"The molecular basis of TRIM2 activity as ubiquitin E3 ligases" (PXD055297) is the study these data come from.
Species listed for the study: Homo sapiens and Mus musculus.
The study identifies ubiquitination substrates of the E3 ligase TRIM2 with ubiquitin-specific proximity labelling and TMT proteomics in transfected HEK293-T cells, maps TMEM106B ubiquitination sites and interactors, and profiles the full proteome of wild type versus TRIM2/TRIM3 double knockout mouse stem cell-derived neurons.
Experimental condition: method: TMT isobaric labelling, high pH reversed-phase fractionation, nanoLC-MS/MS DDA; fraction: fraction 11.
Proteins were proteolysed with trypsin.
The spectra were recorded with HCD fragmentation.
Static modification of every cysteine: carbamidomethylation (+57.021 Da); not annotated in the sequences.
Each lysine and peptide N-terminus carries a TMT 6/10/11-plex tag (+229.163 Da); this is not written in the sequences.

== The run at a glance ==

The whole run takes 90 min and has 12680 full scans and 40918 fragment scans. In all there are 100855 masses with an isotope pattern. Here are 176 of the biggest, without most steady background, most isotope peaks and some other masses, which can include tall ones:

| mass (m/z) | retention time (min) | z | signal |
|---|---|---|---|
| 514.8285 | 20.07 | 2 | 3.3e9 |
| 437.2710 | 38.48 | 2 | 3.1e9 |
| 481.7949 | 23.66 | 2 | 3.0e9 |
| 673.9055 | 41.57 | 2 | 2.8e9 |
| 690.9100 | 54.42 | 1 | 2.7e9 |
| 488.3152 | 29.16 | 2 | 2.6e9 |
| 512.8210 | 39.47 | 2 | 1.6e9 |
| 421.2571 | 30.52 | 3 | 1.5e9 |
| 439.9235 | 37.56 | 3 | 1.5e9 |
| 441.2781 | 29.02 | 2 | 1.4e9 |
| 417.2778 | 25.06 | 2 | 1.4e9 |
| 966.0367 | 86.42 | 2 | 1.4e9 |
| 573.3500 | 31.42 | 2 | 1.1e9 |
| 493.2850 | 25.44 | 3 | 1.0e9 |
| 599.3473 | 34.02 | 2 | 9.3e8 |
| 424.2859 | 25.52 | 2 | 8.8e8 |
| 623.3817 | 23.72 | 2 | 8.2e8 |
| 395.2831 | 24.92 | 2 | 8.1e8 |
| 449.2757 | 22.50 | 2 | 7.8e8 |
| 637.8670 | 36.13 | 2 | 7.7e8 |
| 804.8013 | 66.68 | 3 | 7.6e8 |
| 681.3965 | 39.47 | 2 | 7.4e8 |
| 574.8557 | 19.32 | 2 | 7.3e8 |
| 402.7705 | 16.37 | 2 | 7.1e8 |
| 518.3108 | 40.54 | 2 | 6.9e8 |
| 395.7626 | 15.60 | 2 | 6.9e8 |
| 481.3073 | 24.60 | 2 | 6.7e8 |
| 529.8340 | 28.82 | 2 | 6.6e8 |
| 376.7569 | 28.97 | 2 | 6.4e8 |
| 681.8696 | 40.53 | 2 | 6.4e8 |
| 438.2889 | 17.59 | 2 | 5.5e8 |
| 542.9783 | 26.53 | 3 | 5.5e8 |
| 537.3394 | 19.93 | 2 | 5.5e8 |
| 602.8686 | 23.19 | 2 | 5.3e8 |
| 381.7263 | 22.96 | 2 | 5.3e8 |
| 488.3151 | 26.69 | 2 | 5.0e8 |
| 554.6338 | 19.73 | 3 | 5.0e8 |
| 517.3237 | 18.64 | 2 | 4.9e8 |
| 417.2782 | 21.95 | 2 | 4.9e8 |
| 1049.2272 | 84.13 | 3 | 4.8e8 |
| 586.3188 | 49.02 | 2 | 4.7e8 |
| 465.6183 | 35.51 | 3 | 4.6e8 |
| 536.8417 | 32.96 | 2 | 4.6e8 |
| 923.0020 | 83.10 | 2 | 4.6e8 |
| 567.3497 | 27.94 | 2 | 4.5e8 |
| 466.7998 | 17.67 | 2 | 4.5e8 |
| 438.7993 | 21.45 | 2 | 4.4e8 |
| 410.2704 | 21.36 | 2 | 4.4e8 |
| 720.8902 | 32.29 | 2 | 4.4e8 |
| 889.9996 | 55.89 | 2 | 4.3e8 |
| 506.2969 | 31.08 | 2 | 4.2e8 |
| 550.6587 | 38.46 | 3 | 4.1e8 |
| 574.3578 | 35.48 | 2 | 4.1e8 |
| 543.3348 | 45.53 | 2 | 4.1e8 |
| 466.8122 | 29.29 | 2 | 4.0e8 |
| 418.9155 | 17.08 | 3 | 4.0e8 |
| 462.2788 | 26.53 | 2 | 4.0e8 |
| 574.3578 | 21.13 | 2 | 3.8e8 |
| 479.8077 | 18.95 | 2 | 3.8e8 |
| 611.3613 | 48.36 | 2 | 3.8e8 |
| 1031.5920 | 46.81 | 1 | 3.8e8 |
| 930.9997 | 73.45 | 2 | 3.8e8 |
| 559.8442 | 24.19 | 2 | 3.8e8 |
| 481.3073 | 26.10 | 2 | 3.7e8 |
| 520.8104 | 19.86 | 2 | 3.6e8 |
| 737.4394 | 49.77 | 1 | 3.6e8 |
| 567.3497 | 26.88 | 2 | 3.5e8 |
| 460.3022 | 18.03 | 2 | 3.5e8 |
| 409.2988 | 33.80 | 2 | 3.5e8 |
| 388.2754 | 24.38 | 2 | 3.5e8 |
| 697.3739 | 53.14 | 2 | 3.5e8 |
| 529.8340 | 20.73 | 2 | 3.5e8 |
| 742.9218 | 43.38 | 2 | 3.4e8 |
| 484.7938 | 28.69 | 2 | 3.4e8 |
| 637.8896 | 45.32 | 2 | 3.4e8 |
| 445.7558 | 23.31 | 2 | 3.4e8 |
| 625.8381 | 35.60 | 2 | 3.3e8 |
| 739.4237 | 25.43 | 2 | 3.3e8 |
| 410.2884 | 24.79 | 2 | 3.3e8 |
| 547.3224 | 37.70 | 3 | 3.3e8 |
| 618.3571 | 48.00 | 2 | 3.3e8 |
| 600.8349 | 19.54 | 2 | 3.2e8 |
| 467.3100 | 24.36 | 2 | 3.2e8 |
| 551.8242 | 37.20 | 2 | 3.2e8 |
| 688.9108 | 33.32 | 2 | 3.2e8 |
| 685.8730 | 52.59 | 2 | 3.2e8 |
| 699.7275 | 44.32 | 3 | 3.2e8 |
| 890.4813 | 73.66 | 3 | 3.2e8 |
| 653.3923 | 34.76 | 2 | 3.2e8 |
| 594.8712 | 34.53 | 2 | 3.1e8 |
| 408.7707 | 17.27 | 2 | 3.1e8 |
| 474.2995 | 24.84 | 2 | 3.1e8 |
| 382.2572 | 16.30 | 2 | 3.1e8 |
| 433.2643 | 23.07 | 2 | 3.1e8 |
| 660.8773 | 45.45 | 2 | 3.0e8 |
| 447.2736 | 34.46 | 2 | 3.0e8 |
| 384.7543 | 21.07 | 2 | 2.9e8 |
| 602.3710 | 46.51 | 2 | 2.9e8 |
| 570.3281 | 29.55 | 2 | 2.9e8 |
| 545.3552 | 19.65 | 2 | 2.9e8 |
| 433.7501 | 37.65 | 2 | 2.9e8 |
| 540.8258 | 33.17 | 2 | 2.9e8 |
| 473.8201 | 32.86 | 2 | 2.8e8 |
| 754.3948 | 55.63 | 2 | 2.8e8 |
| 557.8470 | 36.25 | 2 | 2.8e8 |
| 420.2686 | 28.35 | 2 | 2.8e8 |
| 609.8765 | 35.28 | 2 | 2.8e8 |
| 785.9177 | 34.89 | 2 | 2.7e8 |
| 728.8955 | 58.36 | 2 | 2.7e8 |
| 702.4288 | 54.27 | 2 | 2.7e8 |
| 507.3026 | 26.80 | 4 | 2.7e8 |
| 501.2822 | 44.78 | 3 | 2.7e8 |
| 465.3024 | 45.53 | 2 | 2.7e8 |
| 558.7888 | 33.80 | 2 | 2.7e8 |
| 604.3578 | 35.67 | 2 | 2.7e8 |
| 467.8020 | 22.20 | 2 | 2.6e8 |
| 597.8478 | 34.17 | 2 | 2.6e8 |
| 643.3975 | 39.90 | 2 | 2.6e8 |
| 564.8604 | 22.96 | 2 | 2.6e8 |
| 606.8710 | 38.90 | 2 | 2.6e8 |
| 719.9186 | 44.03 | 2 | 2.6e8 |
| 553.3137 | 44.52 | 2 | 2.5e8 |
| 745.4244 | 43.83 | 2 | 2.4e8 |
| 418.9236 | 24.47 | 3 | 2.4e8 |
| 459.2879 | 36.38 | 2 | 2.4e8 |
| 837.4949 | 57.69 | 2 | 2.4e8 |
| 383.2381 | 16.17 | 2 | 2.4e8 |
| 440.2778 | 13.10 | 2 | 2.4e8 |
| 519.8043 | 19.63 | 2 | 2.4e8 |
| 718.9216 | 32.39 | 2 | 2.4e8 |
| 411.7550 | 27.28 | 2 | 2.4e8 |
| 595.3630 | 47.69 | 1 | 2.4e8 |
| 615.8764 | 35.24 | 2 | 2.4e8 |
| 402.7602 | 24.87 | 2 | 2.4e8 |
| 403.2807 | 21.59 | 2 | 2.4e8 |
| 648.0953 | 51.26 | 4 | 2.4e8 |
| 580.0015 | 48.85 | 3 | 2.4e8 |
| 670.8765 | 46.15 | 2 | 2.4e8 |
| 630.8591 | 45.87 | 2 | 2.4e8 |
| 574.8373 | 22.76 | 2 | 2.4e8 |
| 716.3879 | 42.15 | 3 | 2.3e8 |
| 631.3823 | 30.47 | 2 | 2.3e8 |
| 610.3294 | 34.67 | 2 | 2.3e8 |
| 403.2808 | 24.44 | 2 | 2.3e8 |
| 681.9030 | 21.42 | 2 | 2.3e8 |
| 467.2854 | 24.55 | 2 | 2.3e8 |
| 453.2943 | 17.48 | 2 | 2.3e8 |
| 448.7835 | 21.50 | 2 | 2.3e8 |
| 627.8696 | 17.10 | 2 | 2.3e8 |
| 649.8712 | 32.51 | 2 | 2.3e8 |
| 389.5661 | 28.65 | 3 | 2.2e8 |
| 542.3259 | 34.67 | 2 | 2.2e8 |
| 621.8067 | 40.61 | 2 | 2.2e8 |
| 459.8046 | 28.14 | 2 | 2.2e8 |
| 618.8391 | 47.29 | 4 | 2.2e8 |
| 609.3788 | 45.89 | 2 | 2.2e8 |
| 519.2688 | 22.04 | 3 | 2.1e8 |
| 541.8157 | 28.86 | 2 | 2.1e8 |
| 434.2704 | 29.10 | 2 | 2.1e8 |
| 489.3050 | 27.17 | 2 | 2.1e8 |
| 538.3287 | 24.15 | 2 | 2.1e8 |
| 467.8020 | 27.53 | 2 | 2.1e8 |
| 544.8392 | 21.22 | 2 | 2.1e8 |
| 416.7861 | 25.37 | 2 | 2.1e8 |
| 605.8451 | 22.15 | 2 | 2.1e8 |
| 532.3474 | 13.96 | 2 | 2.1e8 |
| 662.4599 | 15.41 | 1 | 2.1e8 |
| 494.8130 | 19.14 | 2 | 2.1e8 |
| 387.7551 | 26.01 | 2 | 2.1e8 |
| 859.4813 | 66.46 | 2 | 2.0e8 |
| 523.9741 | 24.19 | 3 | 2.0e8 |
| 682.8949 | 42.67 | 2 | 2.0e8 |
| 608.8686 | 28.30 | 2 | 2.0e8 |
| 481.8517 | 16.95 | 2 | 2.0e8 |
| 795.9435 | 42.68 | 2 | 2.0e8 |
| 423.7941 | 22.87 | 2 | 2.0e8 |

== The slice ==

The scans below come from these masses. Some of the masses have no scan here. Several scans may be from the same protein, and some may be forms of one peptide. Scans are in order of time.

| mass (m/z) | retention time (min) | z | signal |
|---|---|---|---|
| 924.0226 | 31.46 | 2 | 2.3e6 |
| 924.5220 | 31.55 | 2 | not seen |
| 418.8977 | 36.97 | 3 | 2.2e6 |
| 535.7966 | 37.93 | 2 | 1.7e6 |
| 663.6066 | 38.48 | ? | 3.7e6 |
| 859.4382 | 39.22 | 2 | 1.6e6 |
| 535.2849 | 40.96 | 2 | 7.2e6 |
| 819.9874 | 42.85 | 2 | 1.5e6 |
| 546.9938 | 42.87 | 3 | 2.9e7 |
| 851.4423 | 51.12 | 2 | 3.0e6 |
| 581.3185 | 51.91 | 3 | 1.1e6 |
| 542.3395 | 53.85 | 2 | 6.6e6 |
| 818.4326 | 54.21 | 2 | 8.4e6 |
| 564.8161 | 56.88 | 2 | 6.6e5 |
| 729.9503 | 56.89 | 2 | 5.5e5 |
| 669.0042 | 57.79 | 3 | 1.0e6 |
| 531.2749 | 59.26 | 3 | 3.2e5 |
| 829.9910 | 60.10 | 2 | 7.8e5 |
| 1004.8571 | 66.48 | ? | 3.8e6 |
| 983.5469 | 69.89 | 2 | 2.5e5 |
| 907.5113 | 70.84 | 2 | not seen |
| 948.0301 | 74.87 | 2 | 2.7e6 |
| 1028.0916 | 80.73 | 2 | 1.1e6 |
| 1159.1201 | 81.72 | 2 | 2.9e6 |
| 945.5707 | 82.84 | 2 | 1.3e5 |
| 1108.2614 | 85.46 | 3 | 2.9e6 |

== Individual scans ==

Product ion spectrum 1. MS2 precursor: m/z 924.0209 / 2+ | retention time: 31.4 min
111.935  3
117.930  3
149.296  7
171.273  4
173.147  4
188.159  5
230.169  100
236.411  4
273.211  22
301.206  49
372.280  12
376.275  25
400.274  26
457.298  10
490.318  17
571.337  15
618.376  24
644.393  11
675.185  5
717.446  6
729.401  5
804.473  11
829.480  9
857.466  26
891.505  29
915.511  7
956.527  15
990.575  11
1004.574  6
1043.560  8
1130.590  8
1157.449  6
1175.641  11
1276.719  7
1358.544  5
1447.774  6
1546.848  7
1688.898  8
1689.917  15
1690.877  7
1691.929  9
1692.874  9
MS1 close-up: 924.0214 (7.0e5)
Possible sequences:
* AVGNTGQVSSVQNK | 0.99
Fragment matches:
230.17	intact tag
273.21	a(1)
301.21	b(1)
372.28	a(2)
376.28	y(1)
400.27	b(2)
457.30	b(3)
490.32	y(2)
571.34	b(4)
618.38	y(3)
717.45	y(4)
729.40	b(6)
804.47	y(5)
857.47	b(7)
891.51	y(6)
915.51	parent-NH3²⁺
956.53	b(8)
990.58	y(7)
1043.56	b(9)
1130.59	b(10)
1175.64	y(9)
1276.72	y(10)
1447.77	y(12)
1546.85	y(13)

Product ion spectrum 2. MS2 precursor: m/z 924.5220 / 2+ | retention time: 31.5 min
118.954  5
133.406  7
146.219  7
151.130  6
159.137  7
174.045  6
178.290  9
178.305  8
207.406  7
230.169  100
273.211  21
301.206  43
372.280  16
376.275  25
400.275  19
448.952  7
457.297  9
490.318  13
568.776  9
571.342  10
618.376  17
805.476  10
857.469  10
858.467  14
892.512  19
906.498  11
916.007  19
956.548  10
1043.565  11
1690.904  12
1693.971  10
Possible sequences:
* AVGNTGQVSSVQNK at M+1 | 0.99
Fragment matches:
230.17	intact tag
273.21	a(1)
301.21	b(1)
372.28	a(2)
376.28	y(1)
400.28	b(2)
457.30	b(3)
490.32	y(2)
571.34	b(4)
618.38	y(3)
857.47	b(7)
858.47	b(7) isotope
1043.57	b(9)

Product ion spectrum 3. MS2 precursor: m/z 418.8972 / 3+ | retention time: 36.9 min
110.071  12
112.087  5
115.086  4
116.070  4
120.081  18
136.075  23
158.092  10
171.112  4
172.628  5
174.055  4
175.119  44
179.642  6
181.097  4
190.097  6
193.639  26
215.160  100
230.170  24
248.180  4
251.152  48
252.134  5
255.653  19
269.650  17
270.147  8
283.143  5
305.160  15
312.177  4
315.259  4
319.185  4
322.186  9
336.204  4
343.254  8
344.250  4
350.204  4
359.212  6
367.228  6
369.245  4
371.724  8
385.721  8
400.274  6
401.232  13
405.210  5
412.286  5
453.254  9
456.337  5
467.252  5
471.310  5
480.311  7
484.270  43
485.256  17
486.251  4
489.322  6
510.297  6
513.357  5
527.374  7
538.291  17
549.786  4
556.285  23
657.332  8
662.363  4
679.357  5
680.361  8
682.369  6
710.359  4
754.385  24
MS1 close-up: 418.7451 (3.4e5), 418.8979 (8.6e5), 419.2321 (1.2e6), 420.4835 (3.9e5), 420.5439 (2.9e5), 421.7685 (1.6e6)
Possible sequences:
* RDPTAYFR | 0.99
Fragment matches:
112.09	R-NH3 immonium
120.08	F immonium
136.08	Y immonium
158.09	y(1)-NH3
175.12	y(1)
193.64	b(1)²⁺
230.17	intact tag
251.15	b(2)²⁺
252.13	y(6)³⁺
305.16	y(2)-NH3
322.19	y(2)
350.20	b(4)²⁺
385.72	b(5)²⁺
467.25	b(6)²⁺
484.27	b(2)-NH3
485.26	y(3)
556.29	y(4)
657.33	y(5)
682.37	b(4)-NH3
754.39	y(6)

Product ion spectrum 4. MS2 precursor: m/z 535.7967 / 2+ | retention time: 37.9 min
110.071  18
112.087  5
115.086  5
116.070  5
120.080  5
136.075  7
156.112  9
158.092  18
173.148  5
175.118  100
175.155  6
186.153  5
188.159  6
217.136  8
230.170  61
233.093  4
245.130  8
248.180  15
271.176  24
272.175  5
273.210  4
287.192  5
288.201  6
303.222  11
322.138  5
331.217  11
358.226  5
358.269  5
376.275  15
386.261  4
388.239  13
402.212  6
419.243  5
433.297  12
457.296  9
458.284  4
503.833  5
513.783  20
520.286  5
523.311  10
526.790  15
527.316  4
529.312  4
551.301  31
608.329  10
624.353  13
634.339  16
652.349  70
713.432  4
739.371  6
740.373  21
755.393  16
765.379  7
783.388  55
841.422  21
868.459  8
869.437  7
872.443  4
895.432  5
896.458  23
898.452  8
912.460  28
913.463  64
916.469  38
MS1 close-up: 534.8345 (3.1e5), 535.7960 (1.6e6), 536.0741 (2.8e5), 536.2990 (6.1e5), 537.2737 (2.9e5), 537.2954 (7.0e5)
Possible sequences:
* TGYTMLR | 0.99
Fragment matches:
112.09	R-NH3 immonium
136.08	Y immonium
158.09	y(1)-NH3
175.12	y(1)
217.14	internal ML-CO
230.17	intact tag
233.09	internal TM
245.13	internal ML
271.18	y(2)-NH3
288.20	y(2)
303.22	a(1)
322.14	internal GYT
331.22	b(1)
388.24	b(2)
402.21	y(3)-NH3
419.24	y(3)
520.29	y(4)
523.31	a(3)
526.79	parent-H2O²⁺
551.30	b(3)
624.35	a(4)
634.34	b(4)-H2O
652.35	b(4)
740.37	y(6)
755.39	a(5)
765.38	b(5)-H2O
783.39	b(5)

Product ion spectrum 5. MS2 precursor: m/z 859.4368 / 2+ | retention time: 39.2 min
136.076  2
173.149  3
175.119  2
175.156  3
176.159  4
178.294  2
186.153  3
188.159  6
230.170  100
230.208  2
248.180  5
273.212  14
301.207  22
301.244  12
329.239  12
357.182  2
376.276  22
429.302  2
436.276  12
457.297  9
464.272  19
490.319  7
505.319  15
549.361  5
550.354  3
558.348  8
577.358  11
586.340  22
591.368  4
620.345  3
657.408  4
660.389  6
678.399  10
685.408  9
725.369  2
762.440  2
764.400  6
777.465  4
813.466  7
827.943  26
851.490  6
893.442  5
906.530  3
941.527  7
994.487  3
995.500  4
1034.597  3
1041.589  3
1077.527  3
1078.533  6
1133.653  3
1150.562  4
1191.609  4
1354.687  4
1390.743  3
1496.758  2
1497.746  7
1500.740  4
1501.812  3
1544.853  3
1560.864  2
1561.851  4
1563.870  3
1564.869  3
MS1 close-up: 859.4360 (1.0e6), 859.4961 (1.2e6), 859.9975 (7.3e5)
Possible sequences:
* AYLM[Oxidation]TEGSDEK | 0.99
Fragment matches:
136.08	Y immonium
230.17	intact tag
273.21	a(1)
301.21	b(1)
376.28	y(1)
436.28	a(2)
464.27	b(2)
505.32	y(2)
549.36	a(3)
577.36	b(3)
620.35	y(3)
660.39	b(4)-CH4SO
764.40	y(5)
893.44	y(6)
994.49	y(7)
1077.53	y(8)-CH4SO
Probably mixed in: VQEVQQVSTNK [z=2] - b(2) 457.30, y(2) 490.32, b(3) 586.34, y(3) 591.37, y(4) 678.40, b(4) 685.41, y(5) 777.47, b(5) 813.47, b(6) 941.53

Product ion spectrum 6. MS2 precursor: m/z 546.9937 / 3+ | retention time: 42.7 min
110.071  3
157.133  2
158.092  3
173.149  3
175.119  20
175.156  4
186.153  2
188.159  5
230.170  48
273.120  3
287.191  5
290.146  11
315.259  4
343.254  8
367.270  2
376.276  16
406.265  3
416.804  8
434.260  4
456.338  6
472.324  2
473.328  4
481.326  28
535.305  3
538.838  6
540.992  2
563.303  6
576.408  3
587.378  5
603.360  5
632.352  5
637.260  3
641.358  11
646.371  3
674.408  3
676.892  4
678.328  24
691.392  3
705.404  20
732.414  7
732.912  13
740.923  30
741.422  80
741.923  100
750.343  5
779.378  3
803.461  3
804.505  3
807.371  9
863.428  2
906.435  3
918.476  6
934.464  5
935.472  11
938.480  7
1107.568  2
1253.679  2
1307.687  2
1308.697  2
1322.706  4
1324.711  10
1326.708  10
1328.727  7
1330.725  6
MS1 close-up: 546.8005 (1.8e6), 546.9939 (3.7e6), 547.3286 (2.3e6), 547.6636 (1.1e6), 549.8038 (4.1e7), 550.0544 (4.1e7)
Possible sequences:
* GFEDEVKK | 0.99
Fragment matches:
230.17	intact tag
287.19	b(1)
367.27	y(2)²⁺
376.28	y(1)
406.27	a(2)
416.80	y(3)²⁺
434.26	b(2)
472.32	y(4)-H2O²⁺
481.33	y(4)²⁺
535.31	a(3)
538.84	y(5)²⁺
540.99	parent-H2O³⁺
563.30	b(3)
603.36	y(6)²⁺
632.35	b(7)²⁺
676.89	y(7)²⁺
678.33	b(4)
779.38	a(5)
807.37	b(5)
906.44	b(6)

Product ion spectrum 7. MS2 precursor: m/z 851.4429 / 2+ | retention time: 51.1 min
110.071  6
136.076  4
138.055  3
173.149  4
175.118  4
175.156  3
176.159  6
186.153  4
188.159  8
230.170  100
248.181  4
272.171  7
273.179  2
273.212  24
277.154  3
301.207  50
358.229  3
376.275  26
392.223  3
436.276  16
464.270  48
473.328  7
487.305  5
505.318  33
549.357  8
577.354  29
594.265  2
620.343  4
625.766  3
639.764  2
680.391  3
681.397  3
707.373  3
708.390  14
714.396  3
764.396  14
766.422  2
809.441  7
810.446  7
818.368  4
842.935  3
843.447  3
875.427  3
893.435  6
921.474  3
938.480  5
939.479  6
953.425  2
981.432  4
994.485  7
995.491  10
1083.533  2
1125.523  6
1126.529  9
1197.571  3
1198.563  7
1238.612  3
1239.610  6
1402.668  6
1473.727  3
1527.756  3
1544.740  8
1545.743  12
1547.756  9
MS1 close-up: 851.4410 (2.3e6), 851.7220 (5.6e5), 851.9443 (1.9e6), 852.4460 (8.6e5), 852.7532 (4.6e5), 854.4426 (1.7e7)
Relative to scan 5, the neutral mass is about 15.99 Da lighter. Recurring here: that scan's b(2), b(3), y(1), y(2), y(3), y(5), y(6) and y(7).
Possible sequences:
* AYLMTEGSDEK | 0.99
Fragment matches:
136.08	Y immonium
230.17	intact tag
273.21	a(1)
277.15	internal YL
301.21	b(1)
376.28	y(1)
436.28	a(2)
464.27	b(2)
487.31	y(2)-H2O
505.32	y(2)
549.36	a(3)
577.35	b(3)
620.34	y(3)
707.37	y(4)
708.39	b(4)
764.40	y(5)
809.44	b(5)
810.45	b(5) isotope
842.94	parent-NH3²⁺
875.43	y(6)-H2O
893.44	y(6)
938.48	b(6)
994.49	y(7)
995.49	b(7)
1125.52	y(8)
1197.57	b(9)
1238.61	y(9)

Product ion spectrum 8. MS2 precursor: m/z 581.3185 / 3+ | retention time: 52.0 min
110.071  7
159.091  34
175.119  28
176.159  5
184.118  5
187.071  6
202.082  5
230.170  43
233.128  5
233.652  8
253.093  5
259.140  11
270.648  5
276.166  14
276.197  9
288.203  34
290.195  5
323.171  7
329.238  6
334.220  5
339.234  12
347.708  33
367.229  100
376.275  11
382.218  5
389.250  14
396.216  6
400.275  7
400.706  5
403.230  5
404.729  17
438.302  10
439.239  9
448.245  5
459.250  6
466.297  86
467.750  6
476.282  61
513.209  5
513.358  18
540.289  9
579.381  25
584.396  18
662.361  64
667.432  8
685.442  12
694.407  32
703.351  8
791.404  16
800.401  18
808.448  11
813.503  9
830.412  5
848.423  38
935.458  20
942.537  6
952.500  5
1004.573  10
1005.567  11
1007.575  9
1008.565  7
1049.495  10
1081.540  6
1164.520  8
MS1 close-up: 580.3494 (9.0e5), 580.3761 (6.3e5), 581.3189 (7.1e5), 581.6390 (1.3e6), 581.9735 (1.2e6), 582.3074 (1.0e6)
Possible sequences:
* IGLATAGEPYHDIR | 0.99
Fragment matches:
110.07	H immonium
175.12	y(1)
230.17	intact tag
270.65	y(4)²⁺
288.20	y(2)
400.28	b(2)
400.71	y(6)²⁺
403.23	y(3)
513.36	b(3)
540.29	y(4)
584.40	b(4)
667.43	b(5)-H2O
685.44	b(5)
703.35	y(5)
800.40	y(6)
813.50	b(7)
942.54	b(8)

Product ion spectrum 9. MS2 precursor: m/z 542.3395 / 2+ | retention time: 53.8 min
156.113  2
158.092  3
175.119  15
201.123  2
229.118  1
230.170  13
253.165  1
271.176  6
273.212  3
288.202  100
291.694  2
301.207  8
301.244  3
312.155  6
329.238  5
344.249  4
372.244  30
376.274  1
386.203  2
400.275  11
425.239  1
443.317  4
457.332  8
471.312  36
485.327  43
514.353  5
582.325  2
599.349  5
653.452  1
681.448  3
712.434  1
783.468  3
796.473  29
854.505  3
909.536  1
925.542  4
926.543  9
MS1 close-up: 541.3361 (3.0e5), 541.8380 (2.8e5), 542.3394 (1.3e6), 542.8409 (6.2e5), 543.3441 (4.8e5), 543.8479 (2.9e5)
Possible sequences:
* AAIPVDLR | 0.98
Fragment matches:
158.09	y(1)-NH3
175.12	y(1)
201.12	internal DL-CO
229.12	internal DL
230.17	intact tag
271.18	y(2)-NH3
273.21	a(1)
288.20	y(2)
301.21	b(1)
312.16	internal PVD
344.25	a(2)
372.24	b(2)
386.20	y(3)-NH3
425.24	internal IPVD
457.33	a(3)
485.33	b(3)
582.33	y(5)-NH3
599.35	y(5)
653.45	a(5)
681.45	b(5)
712.43	y(6)
783.47	y(7)
796.47	b(6)

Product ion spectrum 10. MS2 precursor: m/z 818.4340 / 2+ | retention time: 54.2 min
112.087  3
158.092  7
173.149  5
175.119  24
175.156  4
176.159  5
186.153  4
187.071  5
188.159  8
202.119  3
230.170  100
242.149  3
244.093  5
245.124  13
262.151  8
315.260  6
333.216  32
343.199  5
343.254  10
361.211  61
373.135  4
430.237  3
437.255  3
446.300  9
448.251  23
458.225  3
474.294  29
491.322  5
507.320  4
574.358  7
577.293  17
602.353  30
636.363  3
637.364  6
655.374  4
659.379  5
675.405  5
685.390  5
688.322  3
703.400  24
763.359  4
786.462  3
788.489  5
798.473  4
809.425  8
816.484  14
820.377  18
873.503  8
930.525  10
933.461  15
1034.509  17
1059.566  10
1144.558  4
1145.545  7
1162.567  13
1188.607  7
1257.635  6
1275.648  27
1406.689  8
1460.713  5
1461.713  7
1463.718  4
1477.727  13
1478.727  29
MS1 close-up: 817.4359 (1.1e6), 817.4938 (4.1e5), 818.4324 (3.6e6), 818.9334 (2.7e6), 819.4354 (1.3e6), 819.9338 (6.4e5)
Possible sequences:
* MLQTLGGEESVSR | 0.99
Fragment matches:
112.09	R-NH3 immonium
158.09	y(1)-NH3
175.12	y(1)
187.07	internal GE
230.17	intact tag
242.15	internal LQ
244.09	internal GGE
245.12	y(2)-NH3
262.15	y(2)
333.22	a(1)
343.20	internal LQT
361.21	b(1)
373.14	internal GGEE
430.24	y(4)-H2O
446.30	a(2)
448.25	y(4)
458.23	y(9)-H2O²⁺
474.29	b(2)
574.36	a(3)
577.29	y(5)
602.35	b(3)
675.41	a(4)
685.39	b(4)-H2O
688.32	y(6)-H2O
703.40	b(4)
763.36	y(7)
788.49	a(5)
798.47	b(5)-H2O
809.43	parent-H2O²⁺
816.48	b(5)
820.38	y(8)
873.50	b(6)
930.53	b(7)
933.46	y(9)
1034.51	y(10)
1059.57	b(8)
1144.56	y(11)-H2O
1145.55	y(11)-NH3
1162.57	y(11)
1188.61	b(9)
1257.64	b(10)-H2O
1275.65	b(10)

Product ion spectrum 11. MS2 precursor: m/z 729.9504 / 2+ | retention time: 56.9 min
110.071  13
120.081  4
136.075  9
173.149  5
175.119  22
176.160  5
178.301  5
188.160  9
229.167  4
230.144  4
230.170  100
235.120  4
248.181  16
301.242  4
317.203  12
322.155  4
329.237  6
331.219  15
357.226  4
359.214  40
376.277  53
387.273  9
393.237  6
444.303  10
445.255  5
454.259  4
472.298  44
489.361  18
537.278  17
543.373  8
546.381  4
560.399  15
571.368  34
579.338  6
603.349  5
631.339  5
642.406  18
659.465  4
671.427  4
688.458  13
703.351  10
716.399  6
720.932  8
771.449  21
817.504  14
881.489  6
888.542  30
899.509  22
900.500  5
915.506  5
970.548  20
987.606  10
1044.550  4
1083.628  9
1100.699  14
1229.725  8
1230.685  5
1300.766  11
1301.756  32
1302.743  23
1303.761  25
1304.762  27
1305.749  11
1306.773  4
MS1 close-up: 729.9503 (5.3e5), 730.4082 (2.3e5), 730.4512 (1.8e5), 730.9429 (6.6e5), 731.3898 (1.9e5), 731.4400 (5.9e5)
Possible sequences:
* ELVAEQAIK | 0.80
* ELVAEQALK | 0.20
These differ only by I and L, which have the same mass.
Fragment matches, taking the likeliest candidate:
230.17	intact tag
331.22	a(1)
359.21	b(1)
376.28	y(1)
444.30	a(2)
472.30	b(2)
489.36	y(2)
543.37	a(3)
560.40	y(3)
571.37	b(3)
642.41	b(4)
671.43	y(4)-NH3
688.46	y(4)
771.45	b(5)
817.50	y(5)
881.49	b(6)-H2O
888.54	y(6)
899.51	b(6)
970.55	b(7)
987.61	y(7)
1083.63	b(8)
1100.70	y(8)

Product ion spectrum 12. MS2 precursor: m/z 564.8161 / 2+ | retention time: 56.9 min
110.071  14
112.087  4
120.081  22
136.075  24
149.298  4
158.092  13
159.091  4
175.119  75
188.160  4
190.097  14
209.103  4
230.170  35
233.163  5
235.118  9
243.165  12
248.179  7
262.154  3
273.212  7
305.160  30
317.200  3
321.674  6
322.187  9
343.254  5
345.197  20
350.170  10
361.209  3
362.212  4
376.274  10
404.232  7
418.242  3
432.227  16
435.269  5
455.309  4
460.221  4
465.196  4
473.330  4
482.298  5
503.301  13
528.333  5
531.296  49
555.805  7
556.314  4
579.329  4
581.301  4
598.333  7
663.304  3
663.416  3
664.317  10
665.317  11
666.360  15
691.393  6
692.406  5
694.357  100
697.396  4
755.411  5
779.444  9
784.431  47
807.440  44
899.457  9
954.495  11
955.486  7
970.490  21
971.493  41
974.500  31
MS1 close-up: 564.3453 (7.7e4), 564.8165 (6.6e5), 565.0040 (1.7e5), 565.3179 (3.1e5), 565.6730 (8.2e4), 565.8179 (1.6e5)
Possible sequences:
* DSVYIFR | 0.99
Fragment matches:
112.09	R-NH3 immonium
120.08	F immonium
136.08	Y immonium
158.09	y(1)-NH3
175.12	y(1)
230.17	intact tag
305.16	y(2)-NH3
317.20	a(1)
322.19	y(2)
345.20	b(1)
350.17	internal SVY
404.23	a(2)
418.24	y(3)-NH3
432.23	b(2)
435.27	y(3)
503.30	a(3)
531.30	b(3)
555.81	parent-H2O²⁺
581.30	y(4)-NH3
598.33	y(4)
666.36	a(4)
694.36	b(4)
697.40	y(5)
779.44	a(5)
784.43	y(6)
807.44	b(5)

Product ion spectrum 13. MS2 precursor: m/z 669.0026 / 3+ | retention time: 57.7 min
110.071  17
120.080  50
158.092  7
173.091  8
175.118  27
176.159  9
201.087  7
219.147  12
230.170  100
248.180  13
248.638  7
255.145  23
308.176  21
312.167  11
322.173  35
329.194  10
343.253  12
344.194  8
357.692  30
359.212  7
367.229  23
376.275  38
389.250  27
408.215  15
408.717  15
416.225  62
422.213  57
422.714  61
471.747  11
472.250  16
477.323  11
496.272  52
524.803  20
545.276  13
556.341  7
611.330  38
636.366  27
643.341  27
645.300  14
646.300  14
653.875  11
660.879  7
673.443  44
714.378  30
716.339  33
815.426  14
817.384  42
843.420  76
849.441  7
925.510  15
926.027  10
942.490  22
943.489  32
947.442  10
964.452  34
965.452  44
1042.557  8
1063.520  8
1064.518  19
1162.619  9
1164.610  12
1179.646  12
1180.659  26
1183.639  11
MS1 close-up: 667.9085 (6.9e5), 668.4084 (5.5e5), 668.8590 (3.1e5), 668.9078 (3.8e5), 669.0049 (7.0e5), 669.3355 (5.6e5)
Possible sequences:
* HEFAEVVFTANDSGPR | 0.99
Fragment matches:
110.07	H immonium
120.08	F immonium
158.09	y(1)-NH3
173.09	internal TA
175.12	y(1)
201.09	internal AE
230.17	intact tag
248.64	b(2)²⁺
255.15	y(2)-NH3
312.17	y(3)-NH3
322.17	b(3)²⁺
329.19	y(3)
357.69	b(4)²⁺
367.23	b(1)
416.23	y(4)
422.21	b(5)²⁺
422.71	b(5)²⁺ isotope
471.75	b(6)²⁺
496.27	b(2)
643.34	b(3)
645.30	y(6)
714.38	b(4)
716.34	y(7)
815.43	a(5)
817.38	y(8)
843.42	b(5)
942.49	b(6)
964.45	y(9)
1063.52	y(10)

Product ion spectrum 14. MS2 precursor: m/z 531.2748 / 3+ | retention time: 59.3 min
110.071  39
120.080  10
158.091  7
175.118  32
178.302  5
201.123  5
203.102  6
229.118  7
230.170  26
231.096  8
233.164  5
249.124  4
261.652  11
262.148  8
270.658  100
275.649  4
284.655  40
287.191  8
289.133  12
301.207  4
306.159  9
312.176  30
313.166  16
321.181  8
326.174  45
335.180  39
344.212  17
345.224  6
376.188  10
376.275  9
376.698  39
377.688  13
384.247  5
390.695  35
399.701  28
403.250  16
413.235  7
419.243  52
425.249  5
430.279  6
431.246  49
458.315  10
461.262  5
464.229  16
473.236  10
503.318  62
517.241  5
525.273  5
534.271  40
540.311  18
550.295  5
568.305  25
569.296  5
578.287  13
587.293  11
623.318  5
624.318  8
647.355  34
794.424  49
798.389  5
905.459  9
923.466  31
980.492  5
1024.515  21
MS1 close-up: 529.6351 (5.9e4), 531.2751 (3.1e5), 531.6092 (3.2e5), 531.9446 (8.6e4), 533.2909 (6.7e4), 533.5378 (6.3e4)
Possible sequences:
* NSHTEFLDIMR | 0.99
Fragment matches:
110.07	H immonium
120.08	F immonium
158.09	y(1)-NH3
175.12	y(1)
201.12	internal LD-CO
203.10	internal TE-CO
229.12	internal LD
230.17	intact tag
231.10	internal TE
275.65	b(3)-H2O²⁺
284.66	b(3)²⁺
289.13	y(2)-NH3
306.16	y(2)
326.17	b(4)-H2O²⁺
335.18	b(4)²⁺
344.21	b(1)
376.19	internal FLD
390.70	b(5)-H2O²⁺
399.70	b(5)²⁺
403.25	a(2)
413.24	b(2)-H2O
419.24	y(3)
431.25	b(2)
464.23	b(6)-H2O²⁺
473.24	b(6)²⁺
517.24	y(4)-NH3
525.27	parent-H2O³⁺
534.27	y(4)
540.31	a(3)
550.30	b(3)-H2O
568.31	b(3)
578.29	b(8)-H2O²⁺
587.29	b(8)²⁺
647.36	y(5)
794.42	y(6)
798.39	b(5)
905.46	y(7)-H2O
923.47	y(7)
1024.52	y(8)

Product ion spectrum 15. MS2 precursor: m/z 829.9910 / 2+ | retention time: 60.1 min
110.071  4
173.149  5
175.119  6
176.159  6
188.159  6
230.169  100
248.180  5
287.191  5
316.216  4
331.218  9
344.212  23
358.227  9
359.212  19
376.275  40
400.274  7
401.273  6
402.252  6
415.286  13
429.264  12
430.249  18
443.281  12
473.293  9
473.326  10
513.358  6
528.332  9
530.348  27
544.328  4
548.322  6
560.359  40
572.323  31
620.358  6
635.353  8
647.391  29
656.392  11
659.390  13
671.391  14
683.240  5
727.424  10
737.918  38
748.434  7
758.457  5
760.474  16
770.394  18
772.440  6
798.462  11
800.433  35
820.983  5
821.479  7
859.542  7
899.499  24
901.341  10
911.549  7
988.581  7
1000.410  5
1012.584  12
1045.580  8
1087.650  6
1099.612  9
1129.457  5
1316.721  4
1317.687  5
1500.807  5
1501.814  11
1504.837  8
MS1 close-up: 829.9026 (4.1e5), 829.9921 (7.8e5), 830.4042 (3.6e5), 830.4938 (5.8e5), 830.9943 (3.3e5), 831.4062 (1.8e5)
Possible sequences:
* NVEVEVLSPSK | 0.99
Fragment matches:
230.17	intact tag
316.22	a(1)
344.21	b(1)
376.28	y(1)
415.29	a(2)
443.28	b(2)
544.33	y(8)²⁺
560.36	y(3)
572.32	b(3)
647.39	y(4)
671.39	b(4)
760.47	y(5)
772.44	a(5)
800.43	b(5)
820.98	parent-H2O²⁺
821.48	parent-NH3²⁺
859.54	y(6)
899.50	b(6)
988.58	y(7)
1012.58	b(7)
1087.65	y(8)
1099.61	b(8)

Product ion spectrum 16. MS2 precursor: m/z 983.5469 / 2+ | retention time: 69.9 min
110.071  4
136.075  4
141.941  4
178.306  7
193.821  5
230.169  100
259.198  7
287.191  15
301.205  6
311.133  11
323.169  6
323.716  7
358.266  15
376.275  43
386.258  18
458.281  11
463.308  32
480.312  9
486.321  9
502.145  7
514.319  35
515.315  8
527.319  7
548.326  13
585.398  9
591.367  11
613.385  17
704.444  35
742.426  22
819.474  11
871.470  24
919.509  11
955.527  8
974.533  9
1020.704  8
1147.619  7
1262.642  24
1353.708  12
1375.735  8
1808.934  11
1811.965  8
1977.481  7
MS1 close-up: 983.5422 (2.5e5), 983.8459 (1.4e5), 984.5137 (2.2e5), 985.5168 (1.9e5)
Possible sequences:
* GVQVEEIYDLQSK | 0.99
Fragment matches:
136.08	Y immonium
230.17	intact tag
259.20	a(1)
287.19	b(1)
358.27	a(2)
376.28	y(1)
386.26	b(2)
463.31	y(2)
486.32	a(3)
514.32	b(3)
591.37	y(3)
613.39	b(4)
704.44	y(4)
742.43	b(5)
819.47	y(5)
871.47	b(6)
974.53	parent-H2O²⁺
1147.62	b(8)
1262.64	b(9)
1353.71	y(9)
1375.74	b(10)

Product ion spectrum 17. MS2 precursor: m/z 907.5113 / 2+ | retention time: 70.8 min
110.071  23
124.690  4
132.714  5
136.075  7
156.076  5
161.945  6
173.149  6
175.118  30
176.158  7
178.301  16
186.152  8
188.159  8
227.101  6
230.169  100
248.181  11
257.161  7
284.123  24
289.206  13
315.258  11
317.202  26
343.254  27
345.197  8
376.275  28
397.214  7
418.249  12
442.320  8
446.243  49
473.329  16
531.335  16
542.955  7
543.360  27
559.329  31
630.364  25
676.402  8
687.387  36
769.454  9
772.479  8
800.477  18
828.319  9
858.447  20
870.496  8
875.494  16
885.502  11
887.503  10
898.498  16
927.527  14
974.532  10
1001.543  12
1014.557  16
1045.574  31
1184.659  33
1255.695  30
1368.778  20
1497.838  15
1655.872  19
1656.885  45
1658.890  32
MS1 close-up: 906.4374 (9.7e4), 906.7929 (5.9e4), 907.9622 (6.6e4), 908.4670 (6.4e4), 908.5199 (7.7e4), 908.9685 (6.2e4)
Possible sequences:
* SELAGLSGTPEGLVVR | 0.99
Fragment matches:
175.12	y(1)
227.10	internal PE
230.17	intact tag
257.16	y(2)-NH3
284.12	internal PEG
289.21	a(1)
317.20	b(1)
418.25	a(2)
446.24	b(2)
531.34	a(3)
543.36	y(5)
559.33	b(3)
630.36	b(4)
687.39	b(5)
769.45	y(7)
772.48	a(6)
800.48	b(6)
870.50	y(8)
887.50	b(7)
898.50	parent-H2O²⁺
927.53	y(9)
1014.56	y(10)
1045.57	b(9)
1184.66	y(12)
1255.70	y(13)
1368.78	y(14)
1497.84	y(15)

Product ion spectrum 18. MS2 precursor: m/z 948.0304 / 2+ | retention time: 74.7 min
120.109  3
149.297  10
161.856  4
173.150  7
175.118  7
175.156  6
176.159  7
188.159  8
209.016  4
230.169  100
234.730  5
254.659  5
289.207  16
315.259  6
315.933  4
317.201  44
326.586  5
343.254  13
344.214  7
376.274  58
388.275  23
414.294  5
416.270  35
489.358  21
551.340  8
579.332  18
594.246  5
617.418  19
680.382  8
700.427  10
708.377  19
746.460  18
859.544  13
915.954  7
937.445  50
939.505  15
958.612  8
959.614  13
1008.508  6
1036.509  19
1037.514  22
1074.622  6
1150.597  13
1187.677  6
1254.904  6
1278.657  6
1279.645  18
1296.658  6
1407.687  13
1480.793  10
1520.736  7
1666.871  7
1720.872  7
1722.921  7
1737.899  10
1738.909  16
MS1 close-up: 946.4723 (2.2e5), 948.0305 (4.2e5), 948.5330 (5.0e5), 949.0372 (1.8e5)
Possible sequences:
* SVYENDVLEQLK | 0.99
Fragment matches:
230.17	intact tag
289.21	a(1)
317.20	b(1)
376.27	y(1)
388.28	a(2)
416.27	b(2)
489.36	y(2)
551.34	a(3)
579.33	b(3)
617.42	y(3)
680.38	a(4)
708.38	b(4)
746.46	y(4)
859.54	y(5)
937.45	b(6)
939.51	parent-NH3²⁺
958.61	y(6)
1036.51	b(7)
1037.51	b(7) isotope
1187.68	y(8)

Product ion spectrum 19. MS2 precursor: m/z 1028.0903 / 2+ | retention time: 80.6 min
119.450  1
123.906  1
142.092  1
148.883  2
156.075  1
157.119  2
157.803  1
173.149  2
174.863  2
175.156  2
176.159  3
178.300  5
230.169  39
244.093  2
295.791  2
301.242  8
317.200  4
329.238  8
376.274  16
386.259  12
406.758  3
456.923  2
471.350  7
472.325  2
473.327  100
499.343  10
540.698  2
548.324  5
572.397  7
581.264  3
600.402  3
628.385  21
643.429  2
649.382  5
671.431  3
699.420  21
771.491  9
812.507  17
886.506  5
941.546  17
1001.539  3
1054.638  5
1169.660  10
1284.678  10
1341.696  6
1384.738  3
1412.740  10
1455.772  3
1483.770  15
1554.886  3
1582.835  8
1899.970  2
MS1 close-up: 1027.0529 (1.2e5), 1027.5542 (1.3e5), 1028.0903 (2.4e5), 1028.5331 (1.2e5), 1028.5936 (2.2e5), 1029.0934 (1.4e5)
Possible sequences:
* VGLEAIELDDGAAVPK | 0.99
Fragment matches:
230.17	intact tag
244.09	internal DGA
301.24	a(1)
329.24	b(1)
376.27	y(1)
386.26	b(2)
471.35	a(3)
473.33	y(2)
499.34	b(3)
572.40	y(3)
628.39	b(4)
643.43	y(4)
699.42	b(5)
771.49	y(6)
812.51	b(6)
886.51	y(7)
941.55	b(7)
1001.54	y(8)
1054.64	b(8)
1169.66	b(9)
1284.68	b(10)
1341.70	b(11)
1384.74	a(12)
1412.74	b(12)
1483.77	b(13)
1582.84	b(14)

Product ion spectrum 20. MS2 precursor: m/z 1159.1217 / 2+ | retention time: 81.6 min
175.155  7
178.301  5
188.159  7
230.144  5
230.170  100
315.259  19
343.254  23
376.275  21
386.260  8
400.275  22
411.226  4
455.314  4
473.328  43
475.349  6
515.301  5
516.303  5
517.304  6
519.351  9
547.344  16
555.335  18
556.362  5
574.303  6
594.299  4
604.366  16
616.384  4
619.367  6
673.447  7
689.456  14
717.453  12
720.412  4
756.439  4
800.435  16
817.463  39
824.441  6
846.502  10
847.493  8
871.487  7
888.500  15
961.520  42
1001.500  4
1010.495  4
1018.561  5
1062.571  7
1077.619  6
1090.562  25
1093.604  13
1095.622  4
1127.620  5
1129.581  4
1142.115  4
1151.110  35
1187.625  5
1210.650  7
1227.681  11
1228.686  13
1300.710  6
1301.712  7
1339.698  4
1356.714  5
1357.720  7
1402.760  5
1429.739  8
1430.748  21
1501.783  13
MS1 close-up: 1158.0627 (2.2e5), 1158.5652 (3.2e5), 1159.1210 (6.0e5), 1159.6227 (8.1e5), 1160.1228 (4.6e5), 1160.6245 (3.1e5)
Possible sequences:
* LGFGLEDEPLEAPTKEN | 0.99
Fragment matches:
230.17	intact tag
315.26	a(1)
343.25	b(1)
400.28	b(2)
411.23	internal PLEA
519.35	a(3)
547.34	b(3)
556.36	internal PTK
604.37	b(4)
619.37	y(3)
689.46	a(5)
717.45	b(5)
720.41	y(4)
800.44	y(5)-NH3
817.46	y(5)
846.50	b(6)
871.49	y(6)-NH3
888.50	y(6)
961.52	b(7)
1062.57	a(8)
1090.56	b(8)
1187.63	b(9)
1210.65	y(9)-NH3
1227.68	y(9)
1228.69	y(9) isotope
1300.71	b(10)
1301.71	b(10) isotope
1339.70	y(10)-NH3
1356.71	y(10)
1357.72	y(10) isotope
1429.74	b(11)

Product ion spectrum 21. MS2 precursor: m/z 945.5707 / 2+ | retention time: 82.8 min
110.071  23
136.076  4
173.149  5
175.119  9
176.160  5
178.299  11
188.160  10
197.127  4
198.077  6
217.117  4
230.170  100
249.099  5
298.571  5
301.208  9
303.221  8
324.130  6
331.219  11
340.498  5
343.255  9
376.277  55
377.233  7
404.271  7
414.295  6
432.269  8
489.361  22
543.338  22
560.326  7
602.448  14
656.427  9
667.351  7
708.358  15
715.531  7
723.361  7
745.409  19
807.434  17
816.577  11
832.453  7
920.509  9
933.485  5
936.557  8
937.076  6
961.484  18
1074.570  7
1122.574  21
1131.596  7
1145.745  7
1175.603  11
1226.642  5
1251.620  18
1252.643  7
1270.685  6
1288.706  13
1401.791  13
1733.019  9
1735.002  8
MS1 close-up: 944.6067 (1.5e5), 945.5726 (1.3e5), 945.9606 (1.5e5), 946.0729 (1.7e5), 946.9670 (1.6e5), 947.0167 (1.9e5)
Possible sequences:
* TTQGQSELTLLLK | 0.99
Fragment matches:
230.17	intact tag
303.22	a(1)
331.22	b(1)
376.28	y(1)
404.27	a(2)
432.27	b(2)
489.36	y(2)
560.33	b(3)
602.45	y(3)
715.53	y(4)
745.41	b(5)
816.58	y(5)
933.49	a(7)
936.56	parent-H2O²⁺
961.48	b(7)
1074.57	b(8)
1145.75	y(8)
1175.60	b(9)
1270.69	b(10)-H2O
1288.71	b(10)
1401.79	b(11)

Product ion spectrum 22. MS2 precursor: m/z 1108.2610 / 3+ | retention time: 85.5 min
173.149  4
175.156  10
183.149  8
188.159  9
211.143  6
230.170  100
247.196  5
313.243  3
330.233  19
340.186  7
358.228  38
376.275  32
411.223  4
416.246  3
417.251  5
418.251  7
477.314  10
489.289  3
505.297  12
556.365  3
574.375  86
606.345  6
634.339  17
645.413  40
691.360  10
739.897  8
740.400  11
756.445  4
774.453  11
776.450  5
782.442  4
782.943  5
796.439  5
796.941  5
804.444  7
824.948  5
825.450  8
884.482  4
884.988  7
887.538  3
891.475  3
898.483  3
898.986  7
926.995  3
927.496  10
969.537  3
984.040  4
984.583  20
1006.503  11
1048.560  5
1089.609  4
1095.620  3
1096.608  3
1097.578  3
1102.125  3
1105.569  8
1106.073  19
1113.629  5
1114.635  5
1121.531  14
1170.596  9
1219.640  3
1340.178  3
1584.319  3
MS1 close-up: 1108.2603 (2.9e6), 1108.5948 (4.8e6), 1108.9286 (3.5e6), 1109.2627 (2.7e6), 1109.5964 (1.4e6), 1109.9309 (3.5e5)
Possible sequences:
* QFEGLSDDKLGFGLEDEPLEAPTK | 0.99
Fragment matches:
183.15	internal PL-CO
211.14	internal PL
230.17	intact tag
330.23	a(1)
340.19	internal EPL
358.23	b(1)
376.28	y(1)
411.22	internal PLEA
505.30	b(2)
556.37	y(3)-H2O
574.38	y(3)
606.35	a(3)
634.34	b(3)
645.41	y(4)
691.36	b(4)
739.90	b(9)²⁺
740.40	b(9)²⁺ isotope
756.45	y(5)-H2O
774.45	y(5)
776.45	a(5)
796.44	b(10)²⁺
796.94	b(10)²⁺ isotope
804.44	b(5)
824.95	b(11)²⁺
825.45	b(11)²⁺ isotope
887.54	y(6)
891.48	b(6)
898.48	b(12)²⁺
927.00	b(13)²⁺
984.58	y(7)
1006.50	b(7)
1095.62	y(8)-H2O
1096.61	y(8)-NH3
1105.57	b(16)²⁺
1106.07	b(16)²⁺ isotope
1113.63	y(8)
1114.64	y(8) isotope
1121.53	b(8)

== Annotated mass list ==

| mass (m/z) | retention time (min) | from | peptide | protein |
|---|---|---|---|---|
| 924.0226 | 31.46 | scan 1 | AVGNTGQVSSVQNK | Znf518b |
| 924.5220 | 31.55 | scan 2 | AVGNTGQVSSVQNK at M+1 | Znf518b |
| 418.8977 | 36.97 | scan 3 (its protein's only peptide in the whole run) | RDPTAYFR | Tmem254 (rests on one peptide) |
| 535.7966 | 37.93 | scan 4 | TGYTMLR | Extl3 |
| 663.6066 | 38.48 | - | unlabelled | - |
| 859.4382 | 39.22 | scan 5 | AYLM[Oxidation]TEGSDEK | Mfn1 |
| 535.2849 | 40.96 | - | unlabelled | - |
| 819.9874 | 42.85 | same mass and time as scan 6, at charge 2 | GFEDEVKK | Bzw1 |
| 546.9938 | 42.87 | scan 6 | GFEDEVKK | Bzw1 |
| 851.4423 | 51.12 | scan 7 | AYLMTEGSDEK | Mfn1 |
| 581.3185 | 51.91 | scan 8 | IGLATAGEPYHDIR | Bap1 |
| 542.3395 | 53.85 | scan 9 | AAIPVDLR | Gtf3c5 |
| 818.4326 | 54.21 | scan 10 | MLQTLGGEESVSR | Gtf3c5 |
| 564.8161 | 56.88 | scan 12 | DSVYIFR | Gtf3c5 |
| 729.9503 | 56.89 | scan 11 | ELVAEQAIK (I or L uncertain) | Bzw1 (or a close relative) |
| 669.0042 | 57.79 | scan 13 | HEFAEVVFTANDSGPR | TTR of Bos taurus, a contaminant |
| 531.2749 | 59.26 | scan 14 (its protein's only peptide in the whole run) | NSHTEFLDIMR | Tatdn1 (rests on one peptide) |
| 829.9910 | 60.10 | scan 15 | NVEVEVLSPSK | Znf518b |
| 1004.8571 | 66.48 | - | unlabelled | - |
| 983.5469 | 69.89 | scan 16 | GVQVEEIYDLQSK | Bap1 |
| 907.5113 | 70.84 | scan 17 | SELAGLSGTPEGLVVR | Skic2 |
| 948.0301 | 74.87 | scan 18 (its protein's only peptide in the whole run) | SVYENDVLEQLK | Rprd1a (rests on one peptide) |
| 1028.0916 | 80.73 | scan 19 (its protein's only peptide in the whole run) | VGLEAIELDDGAAVPK | Svop (rests on one peptide) |
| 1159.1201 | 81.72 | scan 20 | LGFGLEDEPLEAPTKEN | Erlin2 |
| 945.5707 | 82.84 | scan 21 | TTQGQSELTLLLK | Bzw1 |
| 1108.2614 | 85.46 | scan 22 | QFEGLSDDKLGFGLEDEPLEAPTK | Erlin2 |

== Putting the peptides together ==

- Scans 1, 2 and 15: 2 peptides of Zinc finger protein 518B (Znf518b, B2RRE4). These scans cover residues 308-318 and 577-590 of its 1077 residues.
- Scans 6, 11 and 21: 3 peptides of eIF5-mimic protein 2 (Bzw1, Q9CQC6). These scans cover residues 127-134, 311-319 and 332-344 of its 419 residues. 1 of the peptides could also come from a close relative.
- Scans 8 and 16: 2 peptides of Ubiquitin carboxyl-terminal hydrolase BAP1 (Bap1, Q99PU7). These scans cover residues 26-38 and 214-227 of its 728 residues.
- Scans 9, 10 and 12: 3 peptides of General transcription factor 3C polypeptide 5 (Gtf3c5, Q8R2T8). These scans cover residues 12-19, 39-51 and 390-396 of its 520 residues.
- Scans 20 and 22: 2 peptides of Erlin-2 (Erlin2, Q8BFZ9). These scans cover residues 315-340 of its 340 residues.